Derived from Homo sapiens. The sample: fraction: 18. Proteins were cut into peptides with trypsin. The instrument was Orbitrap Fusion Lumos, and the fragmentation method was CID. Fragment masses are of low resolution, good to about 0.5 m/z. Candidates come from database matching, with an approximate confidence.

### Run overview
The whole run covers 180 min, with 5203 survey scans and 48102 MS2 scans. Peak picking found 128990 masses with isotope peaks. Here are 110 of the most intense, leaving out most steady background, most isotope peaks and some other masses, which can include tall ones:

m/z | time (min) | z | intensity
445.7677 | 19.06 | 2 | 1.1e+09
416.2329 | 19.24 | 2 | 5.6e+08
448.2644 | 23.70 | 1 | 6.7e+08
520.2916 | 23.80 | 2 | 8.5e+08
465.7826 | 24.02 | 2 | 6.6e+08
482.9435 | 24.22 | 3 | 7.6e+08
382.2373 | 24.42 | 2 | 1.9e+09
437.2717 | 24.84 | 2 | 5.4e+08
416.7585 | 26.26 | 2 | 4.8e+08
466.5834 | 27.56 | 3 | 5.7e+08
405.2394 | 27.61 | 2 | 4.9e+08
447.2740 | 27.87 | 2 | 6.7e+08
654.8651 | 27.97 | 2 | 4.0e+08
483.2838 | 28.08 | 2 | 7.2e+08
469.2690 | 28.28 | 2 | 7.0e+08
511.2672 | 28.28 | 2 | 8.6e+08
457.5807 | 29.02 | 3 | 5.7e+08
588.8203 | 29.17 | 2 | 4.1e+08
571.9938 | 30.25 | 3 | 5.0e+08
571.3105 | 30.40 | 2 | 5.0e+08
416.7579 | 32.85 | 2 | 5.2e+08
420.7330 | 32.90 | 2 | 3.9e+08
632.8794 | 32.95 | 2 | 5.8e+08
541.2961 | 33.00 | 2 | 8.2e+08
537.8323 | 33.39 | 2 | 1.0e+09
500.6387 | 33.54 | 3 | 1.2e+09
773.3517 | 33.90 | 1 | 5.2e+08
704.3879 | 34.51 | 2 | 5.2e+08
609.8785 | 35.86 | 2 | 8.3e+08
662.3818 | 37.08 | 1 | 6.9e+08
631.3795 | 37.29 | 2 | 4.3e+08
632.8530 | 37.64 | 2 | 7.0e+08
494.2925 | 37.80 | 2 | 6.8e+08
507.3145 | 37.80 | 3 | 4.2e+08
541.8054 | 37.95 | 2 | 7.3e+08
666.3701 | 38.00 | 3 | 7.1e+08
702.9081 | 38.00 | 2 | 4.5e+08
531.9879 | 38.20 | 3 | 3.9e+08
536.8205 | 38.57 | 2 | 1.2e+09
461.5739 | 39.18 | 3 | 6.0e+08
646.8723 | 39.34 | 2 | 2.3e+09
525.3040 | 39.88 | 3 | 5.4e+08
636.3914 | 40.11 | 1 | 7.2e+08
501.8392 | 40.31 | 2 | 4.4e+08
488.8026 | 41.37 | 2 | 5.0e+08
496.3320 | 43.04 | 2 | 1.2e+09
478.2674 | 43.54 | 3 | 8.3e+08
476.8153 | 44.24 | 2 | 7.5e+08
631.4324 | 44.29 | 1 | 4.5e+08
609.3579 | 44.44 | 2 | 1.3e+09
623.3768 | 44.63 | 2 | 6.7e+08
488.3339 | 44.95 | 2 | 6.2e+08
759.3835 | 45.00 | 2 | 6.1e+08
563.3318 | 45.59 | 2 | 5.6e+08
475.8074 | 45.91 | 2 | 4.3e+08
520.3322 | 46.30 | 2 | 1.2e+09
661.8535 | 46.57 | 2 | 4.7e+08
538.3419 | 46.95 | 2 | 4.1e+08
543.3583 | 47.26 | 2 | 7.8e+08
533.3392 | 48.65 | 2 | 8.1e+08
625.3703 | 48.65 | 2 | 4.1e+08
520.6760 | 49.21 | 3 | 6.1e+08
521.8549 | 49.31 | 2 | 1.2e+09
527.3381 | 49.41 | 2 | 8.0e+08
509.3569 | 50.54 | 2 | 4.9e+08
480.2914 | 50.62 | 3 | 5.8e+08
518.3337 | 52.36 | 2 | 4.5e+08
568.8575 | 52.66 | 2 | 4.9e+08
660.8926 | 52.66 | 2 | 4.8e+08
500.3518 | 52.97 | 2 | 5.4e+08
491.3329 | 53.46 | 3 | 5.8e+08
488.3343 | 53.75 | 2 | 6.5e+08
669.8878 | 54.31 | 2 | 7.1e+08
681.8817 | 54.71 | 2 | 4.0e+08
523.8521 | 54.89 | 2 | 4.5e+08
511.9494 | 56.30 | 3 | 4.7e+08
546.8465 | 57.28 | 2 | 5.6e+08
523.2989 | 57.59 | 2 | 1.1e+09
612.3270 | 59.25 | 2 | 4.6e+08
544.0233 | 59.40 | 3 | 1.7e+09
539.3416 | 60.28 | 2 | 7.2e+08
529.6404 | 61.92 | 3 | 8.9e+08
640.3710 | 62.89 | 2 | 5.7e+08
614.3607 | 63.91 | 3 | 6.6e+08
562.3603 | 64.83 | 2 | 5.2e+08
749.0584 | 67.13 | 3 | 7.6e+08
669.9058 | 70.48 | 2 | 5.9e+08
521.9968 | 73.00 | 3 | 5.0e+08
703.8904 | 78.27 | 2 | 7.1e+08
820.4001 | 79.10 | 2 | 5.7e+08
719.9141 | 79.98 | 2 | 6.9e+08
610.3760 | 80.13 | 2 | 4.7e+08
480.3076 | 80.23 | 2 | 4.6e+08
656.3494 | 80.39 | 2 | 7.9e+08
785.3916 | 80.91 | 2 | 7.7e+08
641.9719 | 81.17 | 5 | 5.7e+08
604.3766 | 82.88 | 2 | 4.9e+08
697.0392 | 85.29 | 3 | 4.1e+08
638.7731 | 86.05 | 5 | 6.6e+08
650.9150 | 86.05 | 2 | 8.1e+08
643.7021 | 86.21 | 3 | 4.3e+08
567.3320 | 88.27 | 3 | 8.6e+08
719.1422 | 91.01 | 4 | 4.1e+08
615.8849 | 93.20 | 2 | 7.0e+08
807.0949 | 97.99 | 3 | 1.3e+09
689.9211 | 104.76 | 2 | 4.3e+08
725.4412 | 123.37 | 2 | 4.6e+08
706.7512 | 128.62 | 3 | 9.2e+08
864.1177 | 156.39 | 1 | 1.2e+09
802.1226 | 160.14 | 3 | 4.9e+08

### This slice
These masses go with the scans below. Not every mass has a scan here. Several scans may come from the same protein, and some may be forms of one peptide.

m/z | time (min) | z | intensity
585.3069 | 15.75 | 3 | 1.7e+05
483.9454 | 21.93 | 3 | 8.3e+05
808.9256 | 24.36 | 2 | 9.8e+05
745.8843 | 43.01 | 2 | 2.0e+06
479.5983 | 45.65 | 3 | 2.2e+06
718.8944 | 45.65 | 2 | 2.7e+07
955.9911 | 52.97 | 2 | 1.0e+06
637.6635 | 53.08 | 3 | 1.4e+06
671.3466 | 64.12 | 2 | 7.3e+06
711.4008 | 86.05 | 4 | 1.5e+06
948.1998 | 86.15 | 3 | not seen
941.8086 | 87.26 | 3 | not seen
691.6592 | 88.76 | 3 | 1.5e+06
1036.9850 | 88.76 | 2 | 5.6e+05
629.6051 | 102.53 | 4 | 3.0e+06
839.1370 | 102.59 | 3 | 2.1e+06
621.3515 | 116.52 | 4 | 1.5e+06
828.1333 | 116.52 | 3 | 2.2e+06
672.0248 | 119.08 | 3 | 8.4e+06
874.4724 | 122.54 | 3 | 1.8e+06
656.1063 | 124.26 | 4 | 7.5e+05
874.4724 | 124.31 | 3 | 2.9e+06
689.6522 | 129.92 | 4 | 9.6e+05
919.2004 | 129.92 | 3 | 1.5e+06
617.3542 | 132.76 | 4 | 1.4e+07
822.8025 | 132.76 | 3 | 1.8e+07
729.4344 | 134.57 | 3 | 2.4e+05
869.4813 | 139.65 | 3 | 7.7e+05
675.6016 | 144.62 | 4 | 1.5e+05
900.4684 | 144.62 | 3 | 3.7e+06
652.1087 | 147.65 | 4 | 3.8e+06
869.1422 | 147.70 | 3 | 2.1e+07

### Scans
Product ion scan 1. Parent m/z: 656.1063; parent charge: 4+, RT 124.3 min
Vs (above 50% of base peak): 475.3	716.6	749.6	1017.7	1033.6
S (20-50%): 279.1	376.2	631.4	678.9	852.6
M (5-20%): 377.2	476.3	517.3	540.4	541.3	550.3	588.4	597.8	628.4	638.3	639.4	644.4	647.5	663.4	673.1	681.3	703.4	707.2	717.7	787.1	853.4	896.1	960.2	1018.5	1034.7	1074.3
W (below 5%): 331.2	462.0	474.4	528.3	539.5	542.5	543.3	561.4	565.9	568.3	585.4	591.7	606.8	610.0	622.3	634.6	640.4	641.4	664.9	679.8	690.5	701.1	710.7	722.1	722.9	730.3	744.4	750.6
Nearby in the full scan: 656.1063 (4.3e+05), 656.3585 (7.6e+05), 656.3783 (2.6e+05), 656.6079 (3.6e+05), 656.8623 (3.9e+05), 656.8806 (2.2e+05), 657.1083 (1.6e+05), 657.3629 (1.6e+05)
Fragment ions:
m/z 376.2: y1
m/z 475.3: y2
m/z 588.4: y3
m/z 703.4: y4
m/z 647.5: y9^2+
m/z 585.4: b3
m/z 664.9: b9^2+
m/z 787.1: b11^2+
m/z 852.6: b12^2+
m/z 896.1: b13^2+
m/z 960.2: b14^2+
m/z 1017.7: b15^2+
m/z 638.3: y9-H2O^2+
m/z 568.3: b3-NH3
m/z 681.3: b4-NH3
m/z 377.2: y1 M+1
m/z 476.3: y2 M+1
Ranking:
1) [TMT6plex]-NLQLLM[Oxidation]DRVDEMSQDIVK[TMT6plex]: 95%

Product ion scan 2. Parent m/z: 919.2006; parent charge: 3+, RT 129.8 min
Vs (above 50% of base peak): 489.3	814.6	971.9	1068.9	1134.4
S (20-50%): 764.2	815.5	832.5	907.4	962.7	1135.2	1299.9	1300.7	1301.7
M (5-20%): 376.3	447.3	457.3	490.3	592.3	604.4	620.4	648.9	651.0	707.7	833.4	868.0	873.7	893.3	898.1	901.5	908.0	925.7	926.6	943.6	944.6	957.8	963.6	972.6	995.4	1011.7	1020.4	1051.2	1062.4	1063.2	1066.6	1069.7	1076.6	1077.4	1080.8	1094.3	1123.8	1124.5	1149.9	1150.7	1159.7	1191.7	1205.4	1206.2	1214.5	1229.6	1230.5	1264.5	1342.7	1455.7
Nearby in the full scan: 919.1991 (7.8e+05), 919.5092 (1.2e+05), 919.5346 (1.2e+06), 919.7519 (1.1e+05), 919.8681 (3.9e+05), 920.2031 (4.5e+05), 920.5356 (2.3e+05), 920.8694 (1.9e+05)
Fragment ions:
m/z 376.3: y1
m/z 489.3: y2
m/z 604.4: y3
m/z 814.6: y5
m/z 943.6: y6
m/z 651.0: y7^2+
m/z 707.7: y8^2+
m/z 764.2: y9^2+
m/z 962.7: y12^2+
m/z 1068.9: y14^2+
m/z 1214.5: y16^2+
m/z 457.3: b2
m/z 620.4: b3
m/z 832.5: b5
m/z 995.4: b6
m/z 1229.6: b8
m/z 1342.7: b9
m/z 1455.7: b10
m/z 907.4: b11^2+
m/z 971.9: b12^2+
m/z 1076.6: b14^2+
m/z 1134.4: b15^2+
m/z 925.7: y6-H2O
m/z 1205.4: y16-H2O^2+
m/z 898.1: b11-H2O^2+
m/z 592.3: a3
m/z 1020.4: y13^2+ or b13^2+
m/z 490.3: y2 M+1
m/z 815.5: y5 M+1
m/z 833.4: b5 M+1
m/z 944.6: y6 M+1
Ranking:
1) [TMT6plex]-VQYPDYYAIIK[TMT6plex]EPIDLK[TMT6plex]: 99%

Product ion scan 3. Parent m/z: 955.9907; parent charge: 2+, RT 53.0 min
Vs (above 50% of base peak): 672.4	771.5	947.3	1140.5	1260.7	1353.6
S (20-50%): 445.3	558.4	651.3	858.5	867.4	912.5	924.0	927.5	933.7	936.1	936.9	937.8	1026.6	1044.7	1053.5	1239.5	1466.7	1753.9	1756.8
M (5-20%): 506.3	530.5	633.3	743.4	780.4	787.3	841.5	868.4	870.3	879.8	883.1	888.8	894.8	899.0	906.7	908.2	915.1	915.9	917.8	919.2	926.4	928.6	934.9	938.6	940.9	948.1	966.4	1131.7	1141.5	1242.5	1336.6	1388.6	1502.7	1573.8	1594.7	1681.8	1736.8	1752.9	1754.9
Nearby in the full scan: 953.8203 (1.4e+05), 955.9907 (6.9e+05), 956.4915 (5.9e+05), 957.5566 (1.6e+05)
Fragment ions:
m/z 651.3: y5
m/z 780.4: y6
m/z 867.4: y7
m/z 966.4: y8
m/z 1053.5: y9
m/z 1140.5: y10
m/z 1239.5: y11
m/z 1353.6: y12
m/z 1466.7: y13
m/z 1594.7: y14
m/z 445.3: b2
m/z 558.4: b3
m/z 672.4: b4
m/z 771.5: b5
m/z 858.5: b6
m/z 1044.7: b8
m/z 1131.7: b9
m/z 1260.7: b10
m/z 1388.6: b11
m/z 1502.7: b12
m/z 1573.8: b13
m/z 1736.8: b14
m/z 506.3: y4-NH3
m/z 633.3: y5-H2O
m/z 1336.6: y12-NH3
m/z 841.5: b6-NH3
m/z 927.5: b7-H2O
m/z 1026.6: b8-H2O
m/z 530.5: a3
m/z 743.4: a5
m/z 947.3: prec-H2O^2+
m/z 868.4: y7 M+1
m/z 1141.5: y10 M+1
Ranking:
1) [TMT6plex]-SQLNVSSVSEQNAYR: 99%

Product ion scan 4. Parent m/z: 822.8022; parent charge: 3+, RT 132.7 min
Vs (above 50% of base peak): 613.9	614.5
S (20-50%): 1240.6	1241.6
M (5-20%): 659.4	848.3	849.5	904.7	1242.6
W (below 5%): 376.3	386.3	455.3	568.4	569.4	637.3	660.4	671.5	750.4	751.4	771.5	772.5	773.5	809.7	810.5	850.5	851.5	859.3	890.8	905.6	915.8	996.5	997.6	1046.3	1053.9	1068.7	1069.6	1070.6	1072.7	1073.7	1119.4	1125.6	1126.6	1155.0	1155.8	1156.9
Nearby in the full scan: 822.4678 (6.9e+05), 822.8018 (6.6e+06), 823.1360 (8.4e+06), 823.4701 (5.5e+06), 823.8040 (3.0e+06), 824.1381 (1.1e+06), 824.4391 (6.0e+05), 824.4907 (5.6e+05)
Fragment ions:
m/z 376.3: y1
m/z 659.4: y4
m/z 772.5: y5
m/z 613.9: y7^2+
m/z 671.5: y8^2+
m/z 809.7: y10^2+
m/z 859.3: y11^2+
m/z 915.8: y12^2+
m/z 637.3: b3
m/z 750.4: b4
m/z 996.5: b6
m/z 1125.6: b7
m/z 1240.6: b8
m/z 904.7: b11^2+
m/z 1046.3: b14^2+
m/z 751.4: b4 M+1
m/z 773.5: y5 M+1
m/z 1126.6: b7 M+1
m/z 1241.6: b8 M+1
Ranking:
1) [TMT6plex]-MFEIVFEDPK[TMT6plex]IPGEK[TMT6plex]: 99%

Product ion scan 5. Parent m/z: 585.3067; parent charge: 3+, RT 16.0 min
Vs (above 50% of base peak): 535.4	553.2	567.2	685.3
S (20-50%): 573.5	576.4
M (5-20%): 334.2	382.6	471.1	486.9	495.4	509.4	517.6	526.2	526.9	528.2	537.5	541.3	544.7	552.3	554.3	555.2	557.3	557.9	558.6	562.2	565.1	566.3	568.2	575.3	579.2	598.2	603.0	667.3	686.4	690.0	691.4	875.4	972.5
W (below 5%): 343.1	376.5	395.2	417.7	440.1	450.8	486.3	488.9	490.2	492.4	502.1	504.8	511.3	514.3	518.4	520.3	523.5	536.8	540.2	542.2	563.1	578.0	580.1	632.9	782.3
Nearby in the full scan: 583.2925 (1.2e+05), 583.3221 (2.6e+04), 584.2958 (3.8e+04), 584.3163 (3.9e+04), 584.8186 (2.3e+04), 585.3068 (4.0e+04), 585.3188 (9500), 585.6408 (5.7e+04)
Fragment ions:
m/z 490.2: y2
m/z 691.4: y4
m/z 875.4: y6
m/z 972.5: y7
m/z 486.9: y7^2+
m/z 535.4: y8^2+
m/z 579.2: y9^2+
m/z 598.2: b3
m/z 685.3: b4
m/z 782.3: b5
m/z 488.9: b7^2+
m/z 667.3: b4-H2O
m/z 567.2: b9-H2O^2+ or b9-NH3^2+
m/z 686.4: b4 M+1
Ranking:
1) [TMT6plex]-HC[Carbamidomethyl]ASPPPSSNNK[TMT6plex]: 99%

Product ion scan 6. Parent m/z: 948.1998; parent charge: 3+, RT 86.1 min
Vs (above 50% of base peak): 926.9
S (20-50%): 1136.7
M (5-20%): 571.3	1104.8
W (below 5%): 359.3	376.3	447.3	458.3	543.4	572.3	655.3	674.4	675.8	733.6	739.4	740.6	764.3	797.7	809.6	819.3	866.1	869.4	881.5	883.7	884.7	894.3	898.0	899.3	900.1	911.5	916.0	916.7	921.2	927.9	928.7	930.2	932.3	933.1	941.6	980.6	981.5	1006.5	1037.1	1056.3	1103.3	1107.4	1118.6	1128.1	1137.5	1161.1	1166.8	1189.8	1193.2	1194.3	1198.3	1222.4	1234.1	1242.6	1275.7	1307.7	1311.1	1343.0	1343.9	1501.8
Fragment ions:
m/z 376.3: y1
m/z 447.3: y2
m/z 932.3: y12^2+
m/z 981.5: y13^2+
m/z 1136.7: y16^2+
m/z 1193.2: y17^2+
m/z 1242.6: y18^2+
m/z 458.3: b2
m/z 571.3: b3
m/z 881.5: b6
m/z 980.6: b7
m/z 572.3: b3 M+1
Ranking:
1) [TMT6plex]-EVIPVNVPEAQEEM[Oxidation]K[TMT6plex]EVAK[TMT6plex]: 99%

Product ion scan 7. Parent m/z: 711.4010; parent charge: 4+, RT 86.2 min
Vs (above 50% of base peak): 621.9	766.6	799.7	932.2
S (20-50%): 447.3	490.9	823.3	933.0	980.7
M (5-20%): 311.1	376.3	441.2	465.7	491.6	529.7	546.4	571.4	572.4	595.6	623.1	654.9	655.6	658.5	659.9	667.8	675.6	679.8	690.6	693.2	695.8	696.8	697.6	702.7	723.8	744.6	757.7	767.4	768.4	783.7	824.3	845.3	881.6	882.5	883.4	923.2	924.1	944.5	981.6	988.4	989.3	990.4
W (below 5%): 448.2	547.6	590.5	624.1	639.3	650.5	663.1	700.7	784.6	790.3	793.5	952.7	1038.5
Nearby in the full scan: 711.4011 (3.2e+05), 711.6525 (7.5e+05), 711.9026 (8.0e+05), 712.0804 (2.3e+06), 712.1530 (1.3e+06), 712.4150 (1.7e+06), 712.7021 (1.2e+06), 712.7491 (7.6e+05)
Same neutral mass as scan 6, in a different charge state and at about the same time. Shared peaks include that scan's b3, b6, b7, y1, y2 and y12^2+.
Fragment ions:
m/z 376.3: y1
m/z 447.3: y2
m/z 546.4: y3
m/z 675.6: y4
m/z 932.2: y12^2+
m/z 621.9: y12^3+
m/z 1038.5: y14^2+
m/z 571.4: b3
m/z 881.6: b6
m/z 980.7: b7
m/z 490.9: b7^2+
m/z 658.5: y4-NH3
m/z 650.5: b4-H2O
m/z 441.2: b6^2+ or b2-NH3
m/z 448.2: y2 M+1
m/z 547.6: y3 M+1
Ranking:
1) [TMT6plex]-EVIPVNVPEAQEEM[Oxidation]K[TMT6plex]EVAK[TMT6plex]: 99%

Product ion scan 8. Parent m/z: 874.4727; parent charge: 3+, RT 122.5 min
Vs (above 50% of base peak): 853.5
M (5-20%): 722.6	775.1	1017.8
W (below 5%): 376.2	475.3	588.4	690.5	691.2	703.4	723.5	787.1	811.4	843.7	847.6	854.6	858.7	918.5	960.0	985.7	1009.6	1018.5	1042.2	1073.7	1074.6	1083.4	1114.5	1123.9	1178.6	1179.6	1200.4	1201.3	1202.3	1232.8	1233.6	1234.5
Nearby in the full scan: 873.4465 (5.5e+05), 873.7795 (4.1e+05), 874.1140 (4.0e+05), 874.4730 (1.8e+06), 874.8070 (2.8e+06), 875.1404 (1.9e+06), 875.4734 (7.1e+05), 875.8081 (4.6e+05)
The same neutral mass as scan 1, in a different charge state, but 2 min earlier. Shared peaks include that scan's b15^2+, y1 and y3.
Fragment ions:
m/z 376.2: y1
m/z 588.4: y3
m/z 1178.6: y8
m/z 775.1: y11^2+
m/z 1017.8: b15^2+
m/z 1123.9: b17^2+
m/z 1179.6: y8 M+1
Ranking:
1) [TMT6plex]-NLQLLM[Oxidation]DRVDEMSQDIVK[TMT6plex]: 99%

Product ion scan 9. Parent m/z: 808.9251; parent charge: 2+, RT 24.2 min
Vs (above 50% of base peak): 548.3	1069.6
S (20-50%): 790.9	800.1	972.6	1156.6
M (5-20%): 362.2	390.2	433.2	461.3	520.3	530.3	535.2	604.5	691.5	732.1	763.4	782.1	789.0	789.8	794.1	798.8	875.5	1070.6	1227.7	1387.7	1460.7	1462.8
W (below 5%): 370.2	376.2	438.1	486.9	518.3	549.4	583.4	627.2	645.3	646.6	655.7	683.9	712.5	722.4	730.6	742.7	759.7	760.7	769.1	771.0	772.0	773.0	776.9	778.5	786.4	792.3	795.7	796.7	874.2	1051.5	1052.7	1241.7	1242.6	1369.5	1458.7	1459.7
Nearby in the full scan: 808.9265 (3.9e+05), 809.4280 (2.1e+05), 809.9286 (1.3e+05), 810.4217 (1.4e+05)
Against scan 5, this peptide measures about 137.06 Da lighter. The peaks in common include scan 5's y4, y6, y7, y7^2+ and y8^2+. Shifted by that mass: that scan's b3 to 461.3 (b2 here), b4 to 548.3 (b3 here), b5 to 645.3 (b4 here).
Fragment ions:
m/z 376.2: y1
m/z 604.5: y3
m/z 691.5: y4
m/z 778.5: y5
m/z 875.5: y6
m/z 972.6: y7
m/z 486.9: y7^2+
m/z 1069.6: y8
m/z 535.2: y8^2+
m/z 1156.6: y9
m/z 1227.7: y10
m/z 390.2: b1
m/z 461.3: b2
m/z 548.3: b3
m/z 645.3: b4
m/z 1241.7: b10
m/z 1051.5: y8-H2O
m/z 530.3: b3-H2O
m/z 627.2: b4-H2O
m/z 362.2: a1
m/z 433.2: a2
m/z 520.3: a3
m/z 800.1: prec-H2O^2+
m/z 549.4: b3 M+1
m/z 1070.6: y8 M+1
m/z 1242.6: b10 M+1
Ranking:
1) [TMT6plex]-C[Carbamidomethyl]ASPPPSSNNK[TMT6plex]: 99%

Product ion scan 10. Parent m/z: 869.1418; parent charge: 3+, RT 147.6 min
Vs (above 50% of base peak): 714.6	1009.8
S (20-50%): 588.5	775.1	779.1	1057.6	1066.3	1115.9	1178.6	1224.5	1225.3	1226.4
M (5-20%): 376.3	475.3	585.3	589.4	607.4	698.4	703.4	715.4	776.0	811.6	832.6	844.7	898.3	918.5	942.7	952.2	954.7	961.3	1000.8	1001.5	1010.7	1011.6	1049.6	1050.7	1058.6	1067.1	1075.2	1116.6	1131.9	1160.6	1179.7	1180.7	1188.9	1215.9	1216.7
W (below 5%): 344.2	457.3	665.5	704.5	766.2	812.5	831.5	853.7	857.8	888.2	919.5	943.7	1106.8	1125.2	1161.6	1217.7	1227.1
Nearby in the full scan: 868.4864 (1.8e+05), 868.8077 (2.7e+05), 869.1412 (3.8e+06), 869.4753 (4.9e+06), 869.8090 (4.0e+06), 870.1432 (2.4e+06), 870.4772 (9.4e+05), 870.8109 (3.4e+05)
Relative to scan 1, this peptide measures about 15.99 Da lighter. Shared peaks include that scan's b3, y1, y2, y3 and y4. Shifted by that mass, divided by the ion's charge: scan 1's b11^2+ to 779.1, b12^2+ to 844.7, b13^2+ to 888.2, b14^2+ to 952.2, b15^2+ to 1009.8.
Fragment ions:
m/z 376.3: y1
m/z 475.3: y2
m/z 588.5: y3
m/z 703.4: y4
m/z 831.5: y5
m/z 918.5: y6
m/z 1049.6: y7
m/z 1178.6: y8
m/z 775.1: y11^2+
m/z 832.6: y12^2+
m/z 954.7: y14^2+
m/z 1075.2: y16^2+
m/z 1131.9: y17^2+
m/z 344.2: b1
m/z 457.3: b2
m/z 585.3: b3
m/z 698.4: b4
m/z 811.6: b5
m/z 942.7: b6
m/z 1057.6: b7
m/z 607.4: b8^2+
m/z 714.6: b10^2+
m/z 779.1: b11^2+
m/z 844.7: b12^2+
m/z 888.2: b13^2+
m/z 952.2: b14^2+
m/z 1009.8: b15^2+
m/z 1115.9: b17^2+
m/z 1160.6: y8-H2O
m/z 1066.3: b16^2+ or y16-H2O^2+
m/z 589.4: y3 M+1
m/z 704.5: y4 M+1
m/z 812.5: b5 M+1
m/z 919.5: y6 M+1
m/z 943.7: b6 M+1
m/z 1050.7: y7 M+1
m/z 1058.6: b7 M+1
m/z 1161.6: y8-H2O M+1
m/z 1179.7: y8 M+1
Ranking:
1) [TMT6plex]-NLQLLMDRVDEMSQDIVK[TMT6plex]: 99%

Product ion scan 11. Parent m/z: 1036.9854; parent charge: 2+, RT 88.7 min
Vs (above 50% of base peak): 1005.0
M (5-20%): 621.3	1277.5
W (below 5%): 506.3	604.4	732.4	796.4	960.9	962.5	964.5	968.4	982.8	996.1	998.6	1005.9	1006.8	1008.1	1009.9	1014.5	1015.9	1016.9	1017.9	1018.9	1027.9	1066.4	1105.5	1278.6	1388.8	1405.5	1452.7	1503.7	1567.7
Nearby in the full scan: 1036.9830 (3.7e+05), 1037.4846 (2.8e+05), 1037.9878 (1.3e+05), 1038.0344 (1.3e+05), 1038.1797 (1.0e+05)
Fragment ions:
m/z 506.3: y4
m/z 621.3: y5
m/z 968.4: y8
m/z 1277.5: y11
m/z 1405.5: y12
m/z 796.4: b5
m/z 1105.5: b8
m/z 1452.7: b11
m/z 1567.7: b12
m/z 1027.9: prec-H2O^2+
m/z 1278.6: y11 M+1
Ranking:
1) [TMT6plex]-AM[Oxidation]GYQPLVTMDDAMER: 90%

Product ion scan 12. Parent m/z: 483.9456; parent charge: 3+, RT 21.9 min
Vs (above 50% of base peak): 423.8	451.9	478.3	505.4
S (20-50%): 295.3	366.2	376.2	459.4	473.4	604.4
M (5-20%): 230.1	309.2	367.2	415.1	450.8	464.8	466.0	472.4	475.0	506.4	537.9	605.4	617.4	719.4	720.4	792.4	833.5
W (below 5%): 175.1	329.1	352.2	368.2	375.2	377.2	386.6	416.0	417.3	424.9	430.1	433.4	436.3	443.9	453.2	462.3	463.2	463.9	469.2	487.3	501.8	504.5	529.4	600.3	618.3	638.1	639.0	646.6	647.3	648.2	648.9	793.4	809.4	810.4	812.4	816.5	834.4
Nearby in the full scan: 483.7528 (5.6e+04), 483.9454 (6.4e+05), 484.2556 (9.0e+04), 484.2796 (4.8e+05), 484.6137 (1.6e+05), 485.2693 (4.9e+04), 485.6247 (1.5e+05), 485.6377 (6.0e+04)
Fragment ions:
m/z 376.2: y1
m/z 505.4: y2
m/z 604.4: y3
m/z 719.4: y4
m/z 833.5: y5
m/z 417.3: y5^2+
m/z 617.4: b3
m/z 309.2: b3^2+
m/z 366.2: b4^2+
m/z 423.8: b5^2+
m/z 473.4: b6^2+
m/z 537.9: b7^2+
m/z 487.3: y2-H2O
m/z 816.5: y5-NH3
m/z 462.3: b2-H2O
m/z 478.3: prec-H2O^3+
m/z 377.2: y1 M+1
m/z 506.4: y2 M+1
m/z 605.4: y3 M+1
m/z 618.3: b3 M+1
m/z 720.4: y4 M+1
m/z 834.4: y5 M+1
Ranking:
1) [TMT6plex]-HLHNDVEK[TMT6plex]: 99%

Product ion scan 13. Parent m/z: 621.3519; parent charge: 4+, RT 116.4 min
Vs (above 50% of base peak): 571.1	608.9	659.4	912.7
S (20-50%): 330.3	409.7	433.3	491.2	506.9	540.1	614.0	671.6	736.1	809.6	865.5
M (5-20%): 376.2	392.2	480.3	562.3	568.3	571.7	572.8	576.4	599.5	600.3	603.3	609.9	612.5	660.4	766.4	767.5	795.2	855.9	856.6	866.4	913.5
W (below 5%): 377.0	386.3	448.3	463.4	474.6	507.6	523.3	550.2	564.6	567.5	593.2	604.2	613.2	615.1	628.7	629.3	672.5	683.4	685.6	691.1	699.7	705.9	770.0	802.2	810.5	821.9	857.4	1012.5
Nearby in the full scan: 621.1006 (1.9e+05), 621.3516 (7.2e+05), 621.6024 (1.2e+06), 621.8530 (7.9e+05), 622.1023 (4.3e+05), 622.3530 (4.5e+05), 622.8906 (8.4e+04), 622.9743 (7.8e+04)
Against scan 4, the neutral mass is about 15.99 Da heavier. Recurring here: scan 4's y1, y4, y7^2+, y8^2+ and y10^2+. Shifted by that mass, divided by the ion's charge: scan 4's b4 to 766.4, b6 to 1012.5, b11^2+ to 912.7.
Fragment ions:
m/z 376.2: y1
m/z 562.3: y3
m/z 659.4: y4
m/z 330.3: y4^2+
m/z 614.0: y7^2+
m/z 409.7: y7^3+
m/z 671.6: y8^2+
m/z 736.1: y9^2+
m/z 491.2: y9^3+
m/z 809.6: y10^2+
m/z 540.1: y10^3+
m/z 766.4: b4
m/z 865.5: b5
m/z 433.3: b5^2+
m/z 1012.5: b6
m/z 506.9: b6^2+
m/z 571.1: b7^2+
m/z 855.9: b10^2+
m/z 912.7: b11^2+
m/z 660.4: y4 M+1
m/z 866.4: b5 M+1
Ranking:
1) [TMT6plex]-M[Oxidation]FEIVFEDPK[TMT6plex]IPGEK[TMT6plex]: 99%

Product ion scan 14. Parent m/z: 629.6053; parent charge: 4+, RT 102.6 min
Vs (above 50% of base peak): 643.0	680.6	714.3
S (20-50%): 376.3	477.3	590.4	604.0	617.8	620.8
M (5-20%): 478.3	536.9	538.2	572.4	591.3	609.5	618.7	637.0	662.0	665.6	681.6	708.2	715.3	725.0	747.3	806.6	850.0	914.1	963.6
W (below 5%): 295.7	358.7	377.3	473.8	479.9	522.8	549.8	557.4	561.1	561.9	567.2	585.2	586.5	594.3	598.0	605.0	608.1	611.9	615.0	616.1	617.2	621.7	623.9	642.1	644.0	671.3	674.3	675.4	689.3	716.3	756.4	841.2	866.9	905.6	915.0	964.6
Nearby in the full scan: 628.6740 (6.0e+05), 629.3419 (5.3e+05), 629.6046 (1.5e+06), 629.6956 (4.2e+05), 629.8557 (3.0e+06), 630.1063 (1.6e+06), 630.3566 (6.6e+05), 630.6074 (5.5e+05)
Fragment ions:
m/z 376.3: y1
m/z 477.3: y2
m/z 590.4: y3
m/z 725.0: b8^2+
m/z 806.6: b9^2+
m/z 850.0: b10^2+
m/z 914.1: b11^2+
m/z 963.6: b12^2+
m/z 377.3: y1 M+1
m/z 478.3: y2 M+1
m/z 591.3: y3 M+1
Ranking:
1) [TMT6plex]-K[TMT6plex]EENLADW[Trp->Kynurenin]YSQVITK[TMT6plex]: 85%

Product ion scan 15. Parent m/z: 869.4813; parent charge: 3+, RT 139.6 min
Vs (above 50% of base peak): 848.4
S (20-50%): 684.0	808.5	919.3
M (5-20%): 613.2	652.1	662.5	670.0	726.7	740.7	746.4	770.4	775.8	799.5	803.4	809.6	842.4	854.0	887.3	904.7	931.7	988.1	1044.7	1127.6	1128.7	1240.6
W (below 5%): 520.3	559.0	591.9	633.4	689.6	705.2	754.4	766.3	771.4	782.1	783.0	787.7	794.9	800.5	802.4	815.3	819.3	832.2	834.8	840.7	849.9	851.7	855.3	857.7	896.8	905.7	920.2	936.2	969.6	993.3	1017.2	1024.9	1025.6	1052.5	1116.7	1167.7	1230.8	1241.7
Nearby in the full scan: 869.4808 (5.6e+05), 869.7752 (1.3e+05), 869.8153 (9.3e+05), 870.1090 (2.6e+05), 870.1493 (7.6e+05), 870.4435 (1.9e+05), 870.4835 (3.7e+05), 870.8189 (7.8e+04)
Fragment ions:
m/z 770.4: y6
m/z 1127.6: y7
m/z 1240.6: y8
m/z 799.5: b5
m/z 969.6: b7
m/z 1116.7: b8
m/z 684.0: b10^2+
m/z 740.7: b11^2+
m/z 919.3: b12^2+
m/z 726.7: b15^3+
m/z 775.8: b16^3+
m/z 771.4: y6 M+1
m/z 800.5: b5 M+1
m/z 1128.7: y7 M+1
m/z 1241.7: y8 M+1
Ranking:
1) [TMT6plex]-VILEDVAM[Oxidation]LHIK[TMT6plex]PDQFTY: 99%

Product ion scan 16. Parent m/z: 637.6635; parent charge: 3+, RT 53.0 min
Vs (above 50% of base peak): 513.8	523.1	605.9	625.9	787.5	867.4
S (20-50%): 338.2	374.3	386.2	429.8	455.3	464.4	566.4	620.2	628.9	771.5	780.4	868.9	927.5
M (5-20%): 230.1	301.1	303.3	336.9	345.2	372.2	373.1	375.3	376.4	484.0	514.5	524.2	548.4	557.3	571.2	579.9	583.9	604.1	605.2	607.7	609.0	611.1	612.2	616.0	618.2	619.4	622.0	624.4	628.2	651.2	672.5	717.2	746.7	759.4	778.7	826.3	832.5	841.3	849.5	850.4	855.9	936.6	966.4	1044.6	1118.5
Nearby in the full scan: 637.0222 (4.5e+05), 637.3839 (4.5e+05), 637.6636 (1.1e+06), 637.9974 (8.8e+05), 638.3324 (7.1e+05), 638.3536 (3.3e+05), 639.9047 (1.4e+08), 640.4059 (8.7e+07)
Same neutral mass as scan 3, in a different charge state and at about the same time. Shared peaks include that scan's b4, b5, b8, y5, y6, y7 and y8.
Fragment ions:
m/z 338.2: y2
m/z 651.2: y5
m/z 780.4: y6
m/z 867.4: y7
m/z 966.4: y8
m/z 484.0: y8^2+
m/z 571.2: y10^2+
m/z 620.2: y11^2+
m/z 672.5: b4
m/z 771.5: b5
m/z 1044.6: b8
m/z 523.1: b8^2+
m/z 566.4: b9^2+
m/z 787.5: b13^2+
m/z 868.9: b14^2+
m/z 850.4: y7-NH3
m/z 927.5: b7-H2O
m/z 464.4: b7-H2O^2+
m/z 513.8: b8-H2O^2+
m/z 557.3: b9-H2O^2+
m/z 622.0: b10-H2O^2+
Ranking:
1) [TMT6plex]-SQLNVSSVSEQNAYR: 99%

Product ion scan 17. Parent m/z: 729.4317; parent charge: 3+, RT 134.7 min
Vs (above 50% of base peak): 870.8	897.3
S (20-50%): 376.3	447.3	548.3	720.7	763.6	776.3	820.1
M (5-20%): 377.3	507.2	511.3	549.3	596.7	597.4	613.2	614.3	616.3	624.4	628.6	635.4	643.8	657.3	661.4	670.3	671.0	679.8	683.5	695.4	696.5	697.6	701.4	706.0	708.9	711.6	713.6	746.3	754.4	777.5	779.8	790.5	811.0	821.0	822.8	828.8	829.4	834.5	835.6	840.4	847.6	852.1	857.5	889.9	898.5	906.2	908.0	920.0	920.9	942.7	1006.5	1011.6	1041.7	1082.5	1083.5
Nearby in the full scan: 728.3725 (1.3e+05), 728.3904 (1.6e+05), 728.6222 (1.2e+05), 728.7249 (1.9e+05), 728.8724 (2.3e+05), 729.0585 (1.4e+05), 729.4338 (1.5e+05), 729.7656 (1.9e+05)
Fragment ions:
m/z 376.3: y1
m/z 447.3: y2
m/z 548.3: y3
m/z 776.3: y5
m/z 847.6: y6
m/z 613.2: b4
m/z 840.4: b6
m/z 897.3: b7
m/z 670.3: b11^2+
m/z 706.0: b12^2+
m/z 763.6: b13^2+
m/z 820.1: b14^2+
m/z 870.8: b15^2+
m/z 906.2: b16^2+
m/z 829.4: y6-H2O
m/z 754.4: b13-H2O^2+
m/z 811.0: b14-H2O^2+
m/z 377.3: y1 M+1
m/z 898.5: b7 M+1
Ranking:
1) [TMT6plex]-GNVLLNGLSLEADITAK[TMT6plex]: 99%

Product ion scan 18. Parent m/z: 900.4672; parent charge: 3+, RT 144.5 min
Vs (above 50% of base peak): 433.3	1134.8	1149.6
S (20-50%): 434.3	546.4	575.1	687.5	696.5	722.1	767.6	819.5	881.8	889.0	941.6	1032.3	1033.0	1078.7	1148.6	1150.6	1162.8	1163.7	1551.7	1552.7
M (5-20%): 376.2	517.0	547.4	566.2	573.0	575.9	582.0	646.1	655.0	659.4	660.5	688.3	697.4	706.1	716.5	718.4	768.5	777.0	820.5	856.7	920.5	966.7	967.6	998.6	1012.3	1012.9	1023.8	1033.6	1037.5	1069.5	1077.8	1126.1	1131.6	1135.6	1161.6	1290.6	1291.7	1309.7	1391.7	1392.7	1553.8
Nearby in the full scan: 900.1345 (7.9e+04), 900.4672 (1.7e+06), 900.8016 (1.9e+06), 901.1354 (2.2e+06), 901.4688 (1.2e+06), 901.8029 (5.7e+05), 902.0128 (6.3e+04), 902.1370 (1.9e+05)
Fragment ions:
m/z 376.2: y1
m/z 433.3: y2
m/z 546.4: y3
m/z 659.4: y4
m/z 819.5: y5
m/z 920.5: y6
m/z 1148.6: y8
m/z 655.0: y9^2+
m/z 718.4: b4
m/z 1161.6: b8
m/z 1391.7: b10
m/z 696.5: b10^2+
m/z 1551.7: b11
m/z 1077.8: b16^2+
m/z 1033.6: y7-H2O
m/z 1131.6: y8-NH3
m/z 1392.7: y10-NH3
m/z 687.5: b10-H2O^2+
m/z 767.6: b11-H2O^2+
m/z 646.1: b9^2+ or y9-H2O^2+
m/z 1290.6: b9 or y9-H2O
m/z 434.3: y2 M+1
m/z 547.4: y3 M+1
m/z 660.5: y4 M+1
m/z 820.5: y5 M+1
Ranking:
1) [TMT6plex]-EVFLSNLEETC[Carbamidomethyl]PMTC[Carbamidomethyl]ILGK[TMT6plex]: 99%

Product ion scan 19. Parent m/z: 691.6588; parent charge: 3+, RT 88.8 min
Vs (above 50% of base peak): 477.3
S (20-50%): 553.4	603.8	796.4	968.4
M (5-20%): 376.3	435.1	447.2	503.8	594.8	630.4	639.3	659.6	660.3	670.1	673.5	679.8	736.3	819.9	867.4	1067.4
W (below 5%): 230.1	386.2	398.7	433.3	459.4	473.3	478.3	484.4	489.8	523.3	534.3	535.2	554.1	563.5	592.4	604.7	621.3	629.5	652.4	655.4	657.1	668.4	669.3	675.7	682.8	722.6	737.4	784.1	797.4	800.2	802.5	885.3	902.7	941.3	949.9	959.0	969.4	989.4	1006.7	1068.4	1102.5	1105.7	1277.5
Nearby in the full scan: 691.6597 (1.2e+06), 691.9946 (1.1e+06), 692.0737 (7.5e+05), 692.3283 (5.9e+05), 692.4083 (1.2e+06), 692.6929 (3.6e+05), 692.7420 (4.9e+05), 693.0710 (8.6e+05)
Same neutral mass as scan 11, at another charge and at about the same time. Shared peaks include scan 11's b5, b8, y5, y8 and y11.
Fragment ions:
m/z 621.3: y5
m/z 736.3: y6
m/z 867.4: y7
m/z 968.4: y8
m/z 1067.4: y9
m/z 534.3: y9^2+
m/z 1277.5: y11
m/z 639.3: y11^2+
m/z 668.4: b4
m/z 796.4: b5
m/z 447.2: b6^2+
m/z 503.8: b7^2+
m/z 1105.7: b8
m/z 553.4: b8^2+
m/z 603.8: b9^2+
m/z 669.3: b10^2+
m/z 819.9: b13^2+
m/z 949.9: b15^2+
m/z 594.8: b9-H2O^2+
m/z 660.3: b10-H2O^2+
m/z 477.3: a3
m/z 737.4: y6 M+1
m/z 797.4: b5 M+1
m/z 969.4: y8 M+1
m/z 1068.4: y9 M+1
Ranking:
1) [TMT6plex]-AM[Oxidation]GYQPLVTMDDAMER: 99%

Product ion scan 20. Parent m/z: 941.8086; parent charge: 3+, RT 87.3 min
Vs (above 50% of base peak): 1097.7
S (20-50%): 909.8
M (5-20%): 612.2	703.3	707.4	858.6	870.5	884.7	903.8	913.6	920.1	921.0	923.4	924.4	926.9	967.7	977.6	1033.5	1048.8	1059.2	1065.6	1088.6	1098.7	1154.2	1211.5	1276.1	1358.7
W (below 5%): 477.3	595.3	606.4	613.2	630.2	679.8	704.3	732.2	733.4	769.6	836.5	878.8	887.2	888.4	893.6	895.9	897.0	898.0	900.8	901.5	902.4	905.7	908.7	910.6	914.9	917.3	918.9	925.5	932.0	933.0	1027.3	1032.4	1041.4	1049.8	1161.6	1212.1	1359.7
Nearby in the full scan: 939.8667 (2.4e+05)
Fragment ions:
m/z 477.3: y2
m/z 606.4: y3
m/z 707.4: y4
m/z 870.5: y5
m/z 1033.5: y6
m/z 1358.7: y9
m/z 858.6: y10^2+
m/z 932.0: y11^2+
m/z 967.7: y12^2+
m/z 1097.7: y14^2+
m/z 1154.2: y15^2+
m/z 630.2: b6
m/z 977.6: b15^2+
m/z 612.2: b6-H2O
m/z 923.4: y11-H2O^2+ or y11-NH3^2+
m/z 1359.7: y9 M+1
Ranking:
1) NGTEDLPYAM[Oxidation]K[TMT6plex]PIDYYTETK[TMT6plex]: 99%

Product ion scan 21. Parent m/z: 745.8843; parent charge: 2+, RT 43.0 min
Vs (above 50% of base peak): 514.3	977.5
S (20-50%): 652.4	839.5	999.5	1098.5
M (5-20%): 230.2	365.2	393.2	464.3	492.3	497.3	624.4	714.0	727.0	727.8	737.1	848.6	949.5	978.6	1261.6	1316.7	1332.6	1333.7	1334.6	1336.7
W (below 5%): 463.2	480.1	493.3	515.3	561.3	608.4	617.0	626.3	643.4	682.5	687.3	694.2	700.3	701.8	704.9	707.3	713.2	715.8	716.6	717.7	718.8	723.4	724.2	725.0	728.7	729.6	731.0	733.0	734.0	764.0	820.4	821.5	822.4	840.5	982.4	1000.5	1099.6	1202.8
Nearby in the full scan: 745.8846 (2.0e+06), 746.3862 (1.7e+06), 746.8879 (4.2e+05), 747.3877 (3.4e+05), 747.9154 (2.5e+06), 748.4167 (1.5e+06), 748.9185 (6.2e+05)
Fragment ions:
m/z 514.3: y4
m/z 643.4: y5
m/z 839.5: y7
m/z 999.5: y8
m/z 1098.5: y9
m/z 393.2: b1
m/z 492.3: b2
m/z 652.4: b3
m/z 848.6: b5
m/z 977.5: b6
m/z 1202.8: b8
m/z 1316.7: b9
m/z 497.3: y4-NH3
m/z 626.3: y5-NH3
m/z 982.4: y8-NH3
m/z 365.2: a1
m/z 464.3: a2
m/z 624.4: a3
m/z 949.5: a6
m/z 737.1: prec-H2O^2+
m/z 493.3: b2 M+1
m/z 515.3: y4 M+1
m/z 840.5: y7 M+1
m/z 978.6: b6 M+1
m/z 1000.5: y8 M+1
m/z 1099.6: y9 M+1
Ranking:
1) [TMT6plex]-YVC[Carbamidomethyl]PVEPQNR: 99%

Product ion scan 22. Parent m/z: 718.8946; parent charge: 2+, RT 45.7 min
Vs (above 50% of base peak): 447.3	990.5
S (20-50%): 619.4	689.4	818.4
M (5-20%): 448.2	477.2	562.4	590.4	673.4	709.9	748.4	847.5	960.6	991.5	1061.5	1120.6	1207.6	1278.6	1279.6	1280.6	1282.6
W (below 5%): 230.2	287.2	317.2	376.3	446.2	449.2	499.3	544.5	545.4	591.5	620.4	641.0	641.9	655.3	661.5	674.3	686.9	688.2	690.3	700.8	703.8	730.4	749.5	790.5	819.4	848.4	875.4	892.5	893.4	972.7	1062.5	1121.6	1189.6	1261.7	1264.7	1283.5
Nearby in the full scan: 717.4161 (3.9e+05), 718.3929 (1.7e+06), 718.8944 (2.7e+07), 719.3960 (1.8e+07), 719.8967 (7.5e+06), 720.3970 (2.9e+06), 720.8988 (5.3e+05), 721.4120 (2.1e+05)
Fragment ions:
m/z 376.3: y1
m/z 447.3: y2
m/z 619.4: y4
m/z 748.4: y5
m/z 847.5: y6
m/z 960.6: y7
m/z 1120.6: y8
m/z 317.2: b1
m/z 477.2: b2
m/z 590.4: b3
m/z 689.4: b4
m/z 818.4: b5
m/z 875.4: b6
m/z 990.5: b7
m/z 1061.5: b8
m/z 730.4: y5-H2O
m/z 562.4: y3 or a3
m/z 709.9: prec-H2O^2+
m/z 448.2: y2 M+1
m/z 591.5: b3 M+1
m/z 620.4: y4 M+1
m/z 690.3: b4 M+1
m/z 749.5: y5 M+1
m/z 819.4: b5 M+1
m/z 848.4: y6 M+1
m/z 991.5: b7 M+1
m/z 1062.5: b8 M+1
m/z 1121.6: y8 M+1
Ranking:
1) [TMT6plex]-SC[Carbamidomethyl]LVEGDAK[TMT6plex]: 99%

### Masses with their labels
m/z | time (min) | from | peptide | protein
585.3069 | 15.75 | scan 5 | [TMT6plex]-HC[Carbamidomethyl]ASPPPSSNNK[TMT6plex] | NSDHL
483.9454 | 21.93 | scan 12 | [TMT6plex]-HLHNDVEK[TMT6plex] | PBRM1
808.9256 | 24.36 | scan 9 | [TMT6plex]-C[Carbamidomethyl]ASPPPSSNNK[TMT6plex] | NSDHL
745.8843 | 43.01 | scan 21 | [TMT6plex]-YVC[Carbamidomethyl]PVEPQNR | PSAT1
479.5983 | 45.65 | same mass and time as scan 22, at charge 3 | [TMT6plex]-SC[Carbamidomethyl]LVEGDAK[TMT6plex] | PTPN12
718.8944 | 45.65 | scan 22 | [TMT6plex]-SC[Carbamidomethyl]LVEGDAK[TMT6plex] | PTPN12
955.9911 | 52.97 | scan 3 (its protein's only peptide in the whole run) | [TMT6plex]-SQLNVSSVSEQNAYR | ALKBH1 (rests on one peptide)
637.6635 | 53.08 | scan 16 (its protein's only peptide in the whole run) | [TMT6plex]-SQLNVSSVSEQNAYR | ALKBH1 (rests on one peptide)
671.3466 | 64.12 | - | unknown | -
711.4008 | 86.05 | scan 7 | [TMT6plex]-EVIPVNVPEAQEEM[Oxidation]K[TMT6plex]EVAK[TMT6plex] | EPRS1
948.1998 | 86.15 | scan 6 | [TMT6plex]-EVIPVNVPEAQEEM[Oxidation]K[TMT6plex]EVAK[TMT6plex] | EPRS1
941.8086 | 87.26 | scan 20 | NGTEDLPYAM[Oxidation]K[TMT6plex]PIDYYTETK[TMT6plex] | NSDHL
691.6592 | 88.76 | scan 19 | [TMT6plex]-AM[Oxidation]GYQPLVTMDDAMER | NSDHL
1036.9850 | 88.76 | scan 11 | [TMT6plex]-AM[Oxidation]GYQPLVTMDDAMER | NSDHL
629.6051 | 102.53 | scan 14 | [TMT6plex]-K[TMT6plex]EENLADW[Trp->Kynurenin]YSQVITK[TMT6plex] | EPRS1
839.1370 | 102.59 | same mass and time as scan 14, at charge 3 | [TMT6plex]-K[TMT6plex]EENLADW[Trp->Kynurenin]YSQVITK[TMT6plex] | EPRS1
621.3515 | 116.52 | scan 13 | [TMT6plex]-M[Oxidation]FEIVFEDPK[TMT6plex]IPGEK[TMT6plex] | EPRS1
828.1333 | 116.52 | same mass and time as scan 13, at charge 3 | [TMT6plex]-M[Oxidation]FEIVFEDPK[TMT6plex]IPGEK[TMT6plex] | EPRS1
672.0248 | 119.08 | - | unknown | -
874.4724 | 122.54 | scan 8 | [TMT6plex]-NLQLLM[Oxidation]DRVDEMSQDIVK[TMT6plex] | EIF3H
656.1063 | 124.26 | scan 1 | [TMT6plex]-NLQLLM[Oxidation]DRVDEMSQDIVK[TMT6plex] | EIF3H
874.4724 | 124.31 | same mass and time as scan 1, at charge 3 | [TMT6plex]-NLQLLM[Oxidation]DRVDEMSQDIVK[TMT6plex] | EIF3H
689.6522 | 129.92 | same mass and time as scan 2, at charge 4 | [TMT6plex]-VQYPDYYAIIK[TMT6plex]EPIDLK[TMT6plex] | PBRM1
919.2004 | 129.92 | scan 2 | [TMT6plex]-VQYPDYYAIIK[TMT6plex]EPIDLK[TMT6plex] | PBRM1
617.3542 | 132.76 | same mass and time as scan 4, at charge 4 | [TMT6plex]-MFEIVFEDPK[TMT6plex]IPGEK[TMT6plex] | EPRS1
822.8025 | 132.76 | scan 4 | [TMT6plex]-MFEIVFEDPK[TMT6plex]IPGEK[TMT6plex] | EPRS1
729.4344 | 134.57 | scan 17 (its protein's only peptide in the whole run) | [TMT6plex]-GNVLLNGLSLEADITAK[TMT6plex] | EEF2KMT (rests on one peptide)
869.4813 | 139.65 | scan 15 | [TMT6plex]-VILEDVAM[Oxidation]LHIK[TMT6plex]PDQFTY | EPRS1
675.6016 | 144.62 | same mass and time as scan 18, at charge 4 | [TMT6plex]-EVFLSNLEETC[Carbamidomethyl]PMTC[Carbamidomethyl]ILGK[TMT6plex] | PBRM1
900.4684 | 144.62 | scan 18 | [TMT6plex]-EVFLSNLEETC[Carbamidomethyl]PMTC[Carbamidomethyl]ILGK[TMT6plex] | PBRM1
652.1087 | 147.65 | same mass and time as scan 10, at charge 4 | [TMT6plex]-NLQLLMDRVDEMSQDIVK[TMT6plex] | EIF3H
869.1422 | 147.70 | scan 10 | [TMT6plex]-NLQLLMDRVDEMSQDIVK[TMT6plex] | EIF3H

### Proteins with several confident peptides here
- Scans 2, 12 and 18: 3 peptides of Protein polybromo-1 (PBRM1, Q86U86). These scans cover residues 215-231, 897-904 and 1214-1232 of its 1689 residues.
- Scans 4, 6, 7, 13, 14 and 15: 4 peptides of Bifunctional glutamate/proline--tRNA ligase (EPRS1, P07814). These scans cover residues 251-268, 514-532, 1020-1034 and 1251-1265 of its 1512 residues.
- Scans 5, 9, 11, 19 and 20: 4 peptides of Sterol-4-alpha-carboxylate 3-dehydrogenase, decarboxylating (NSDHL, Q15738). These scans cover residues 103-114, 157-176 and 346-361 of its 373 residues.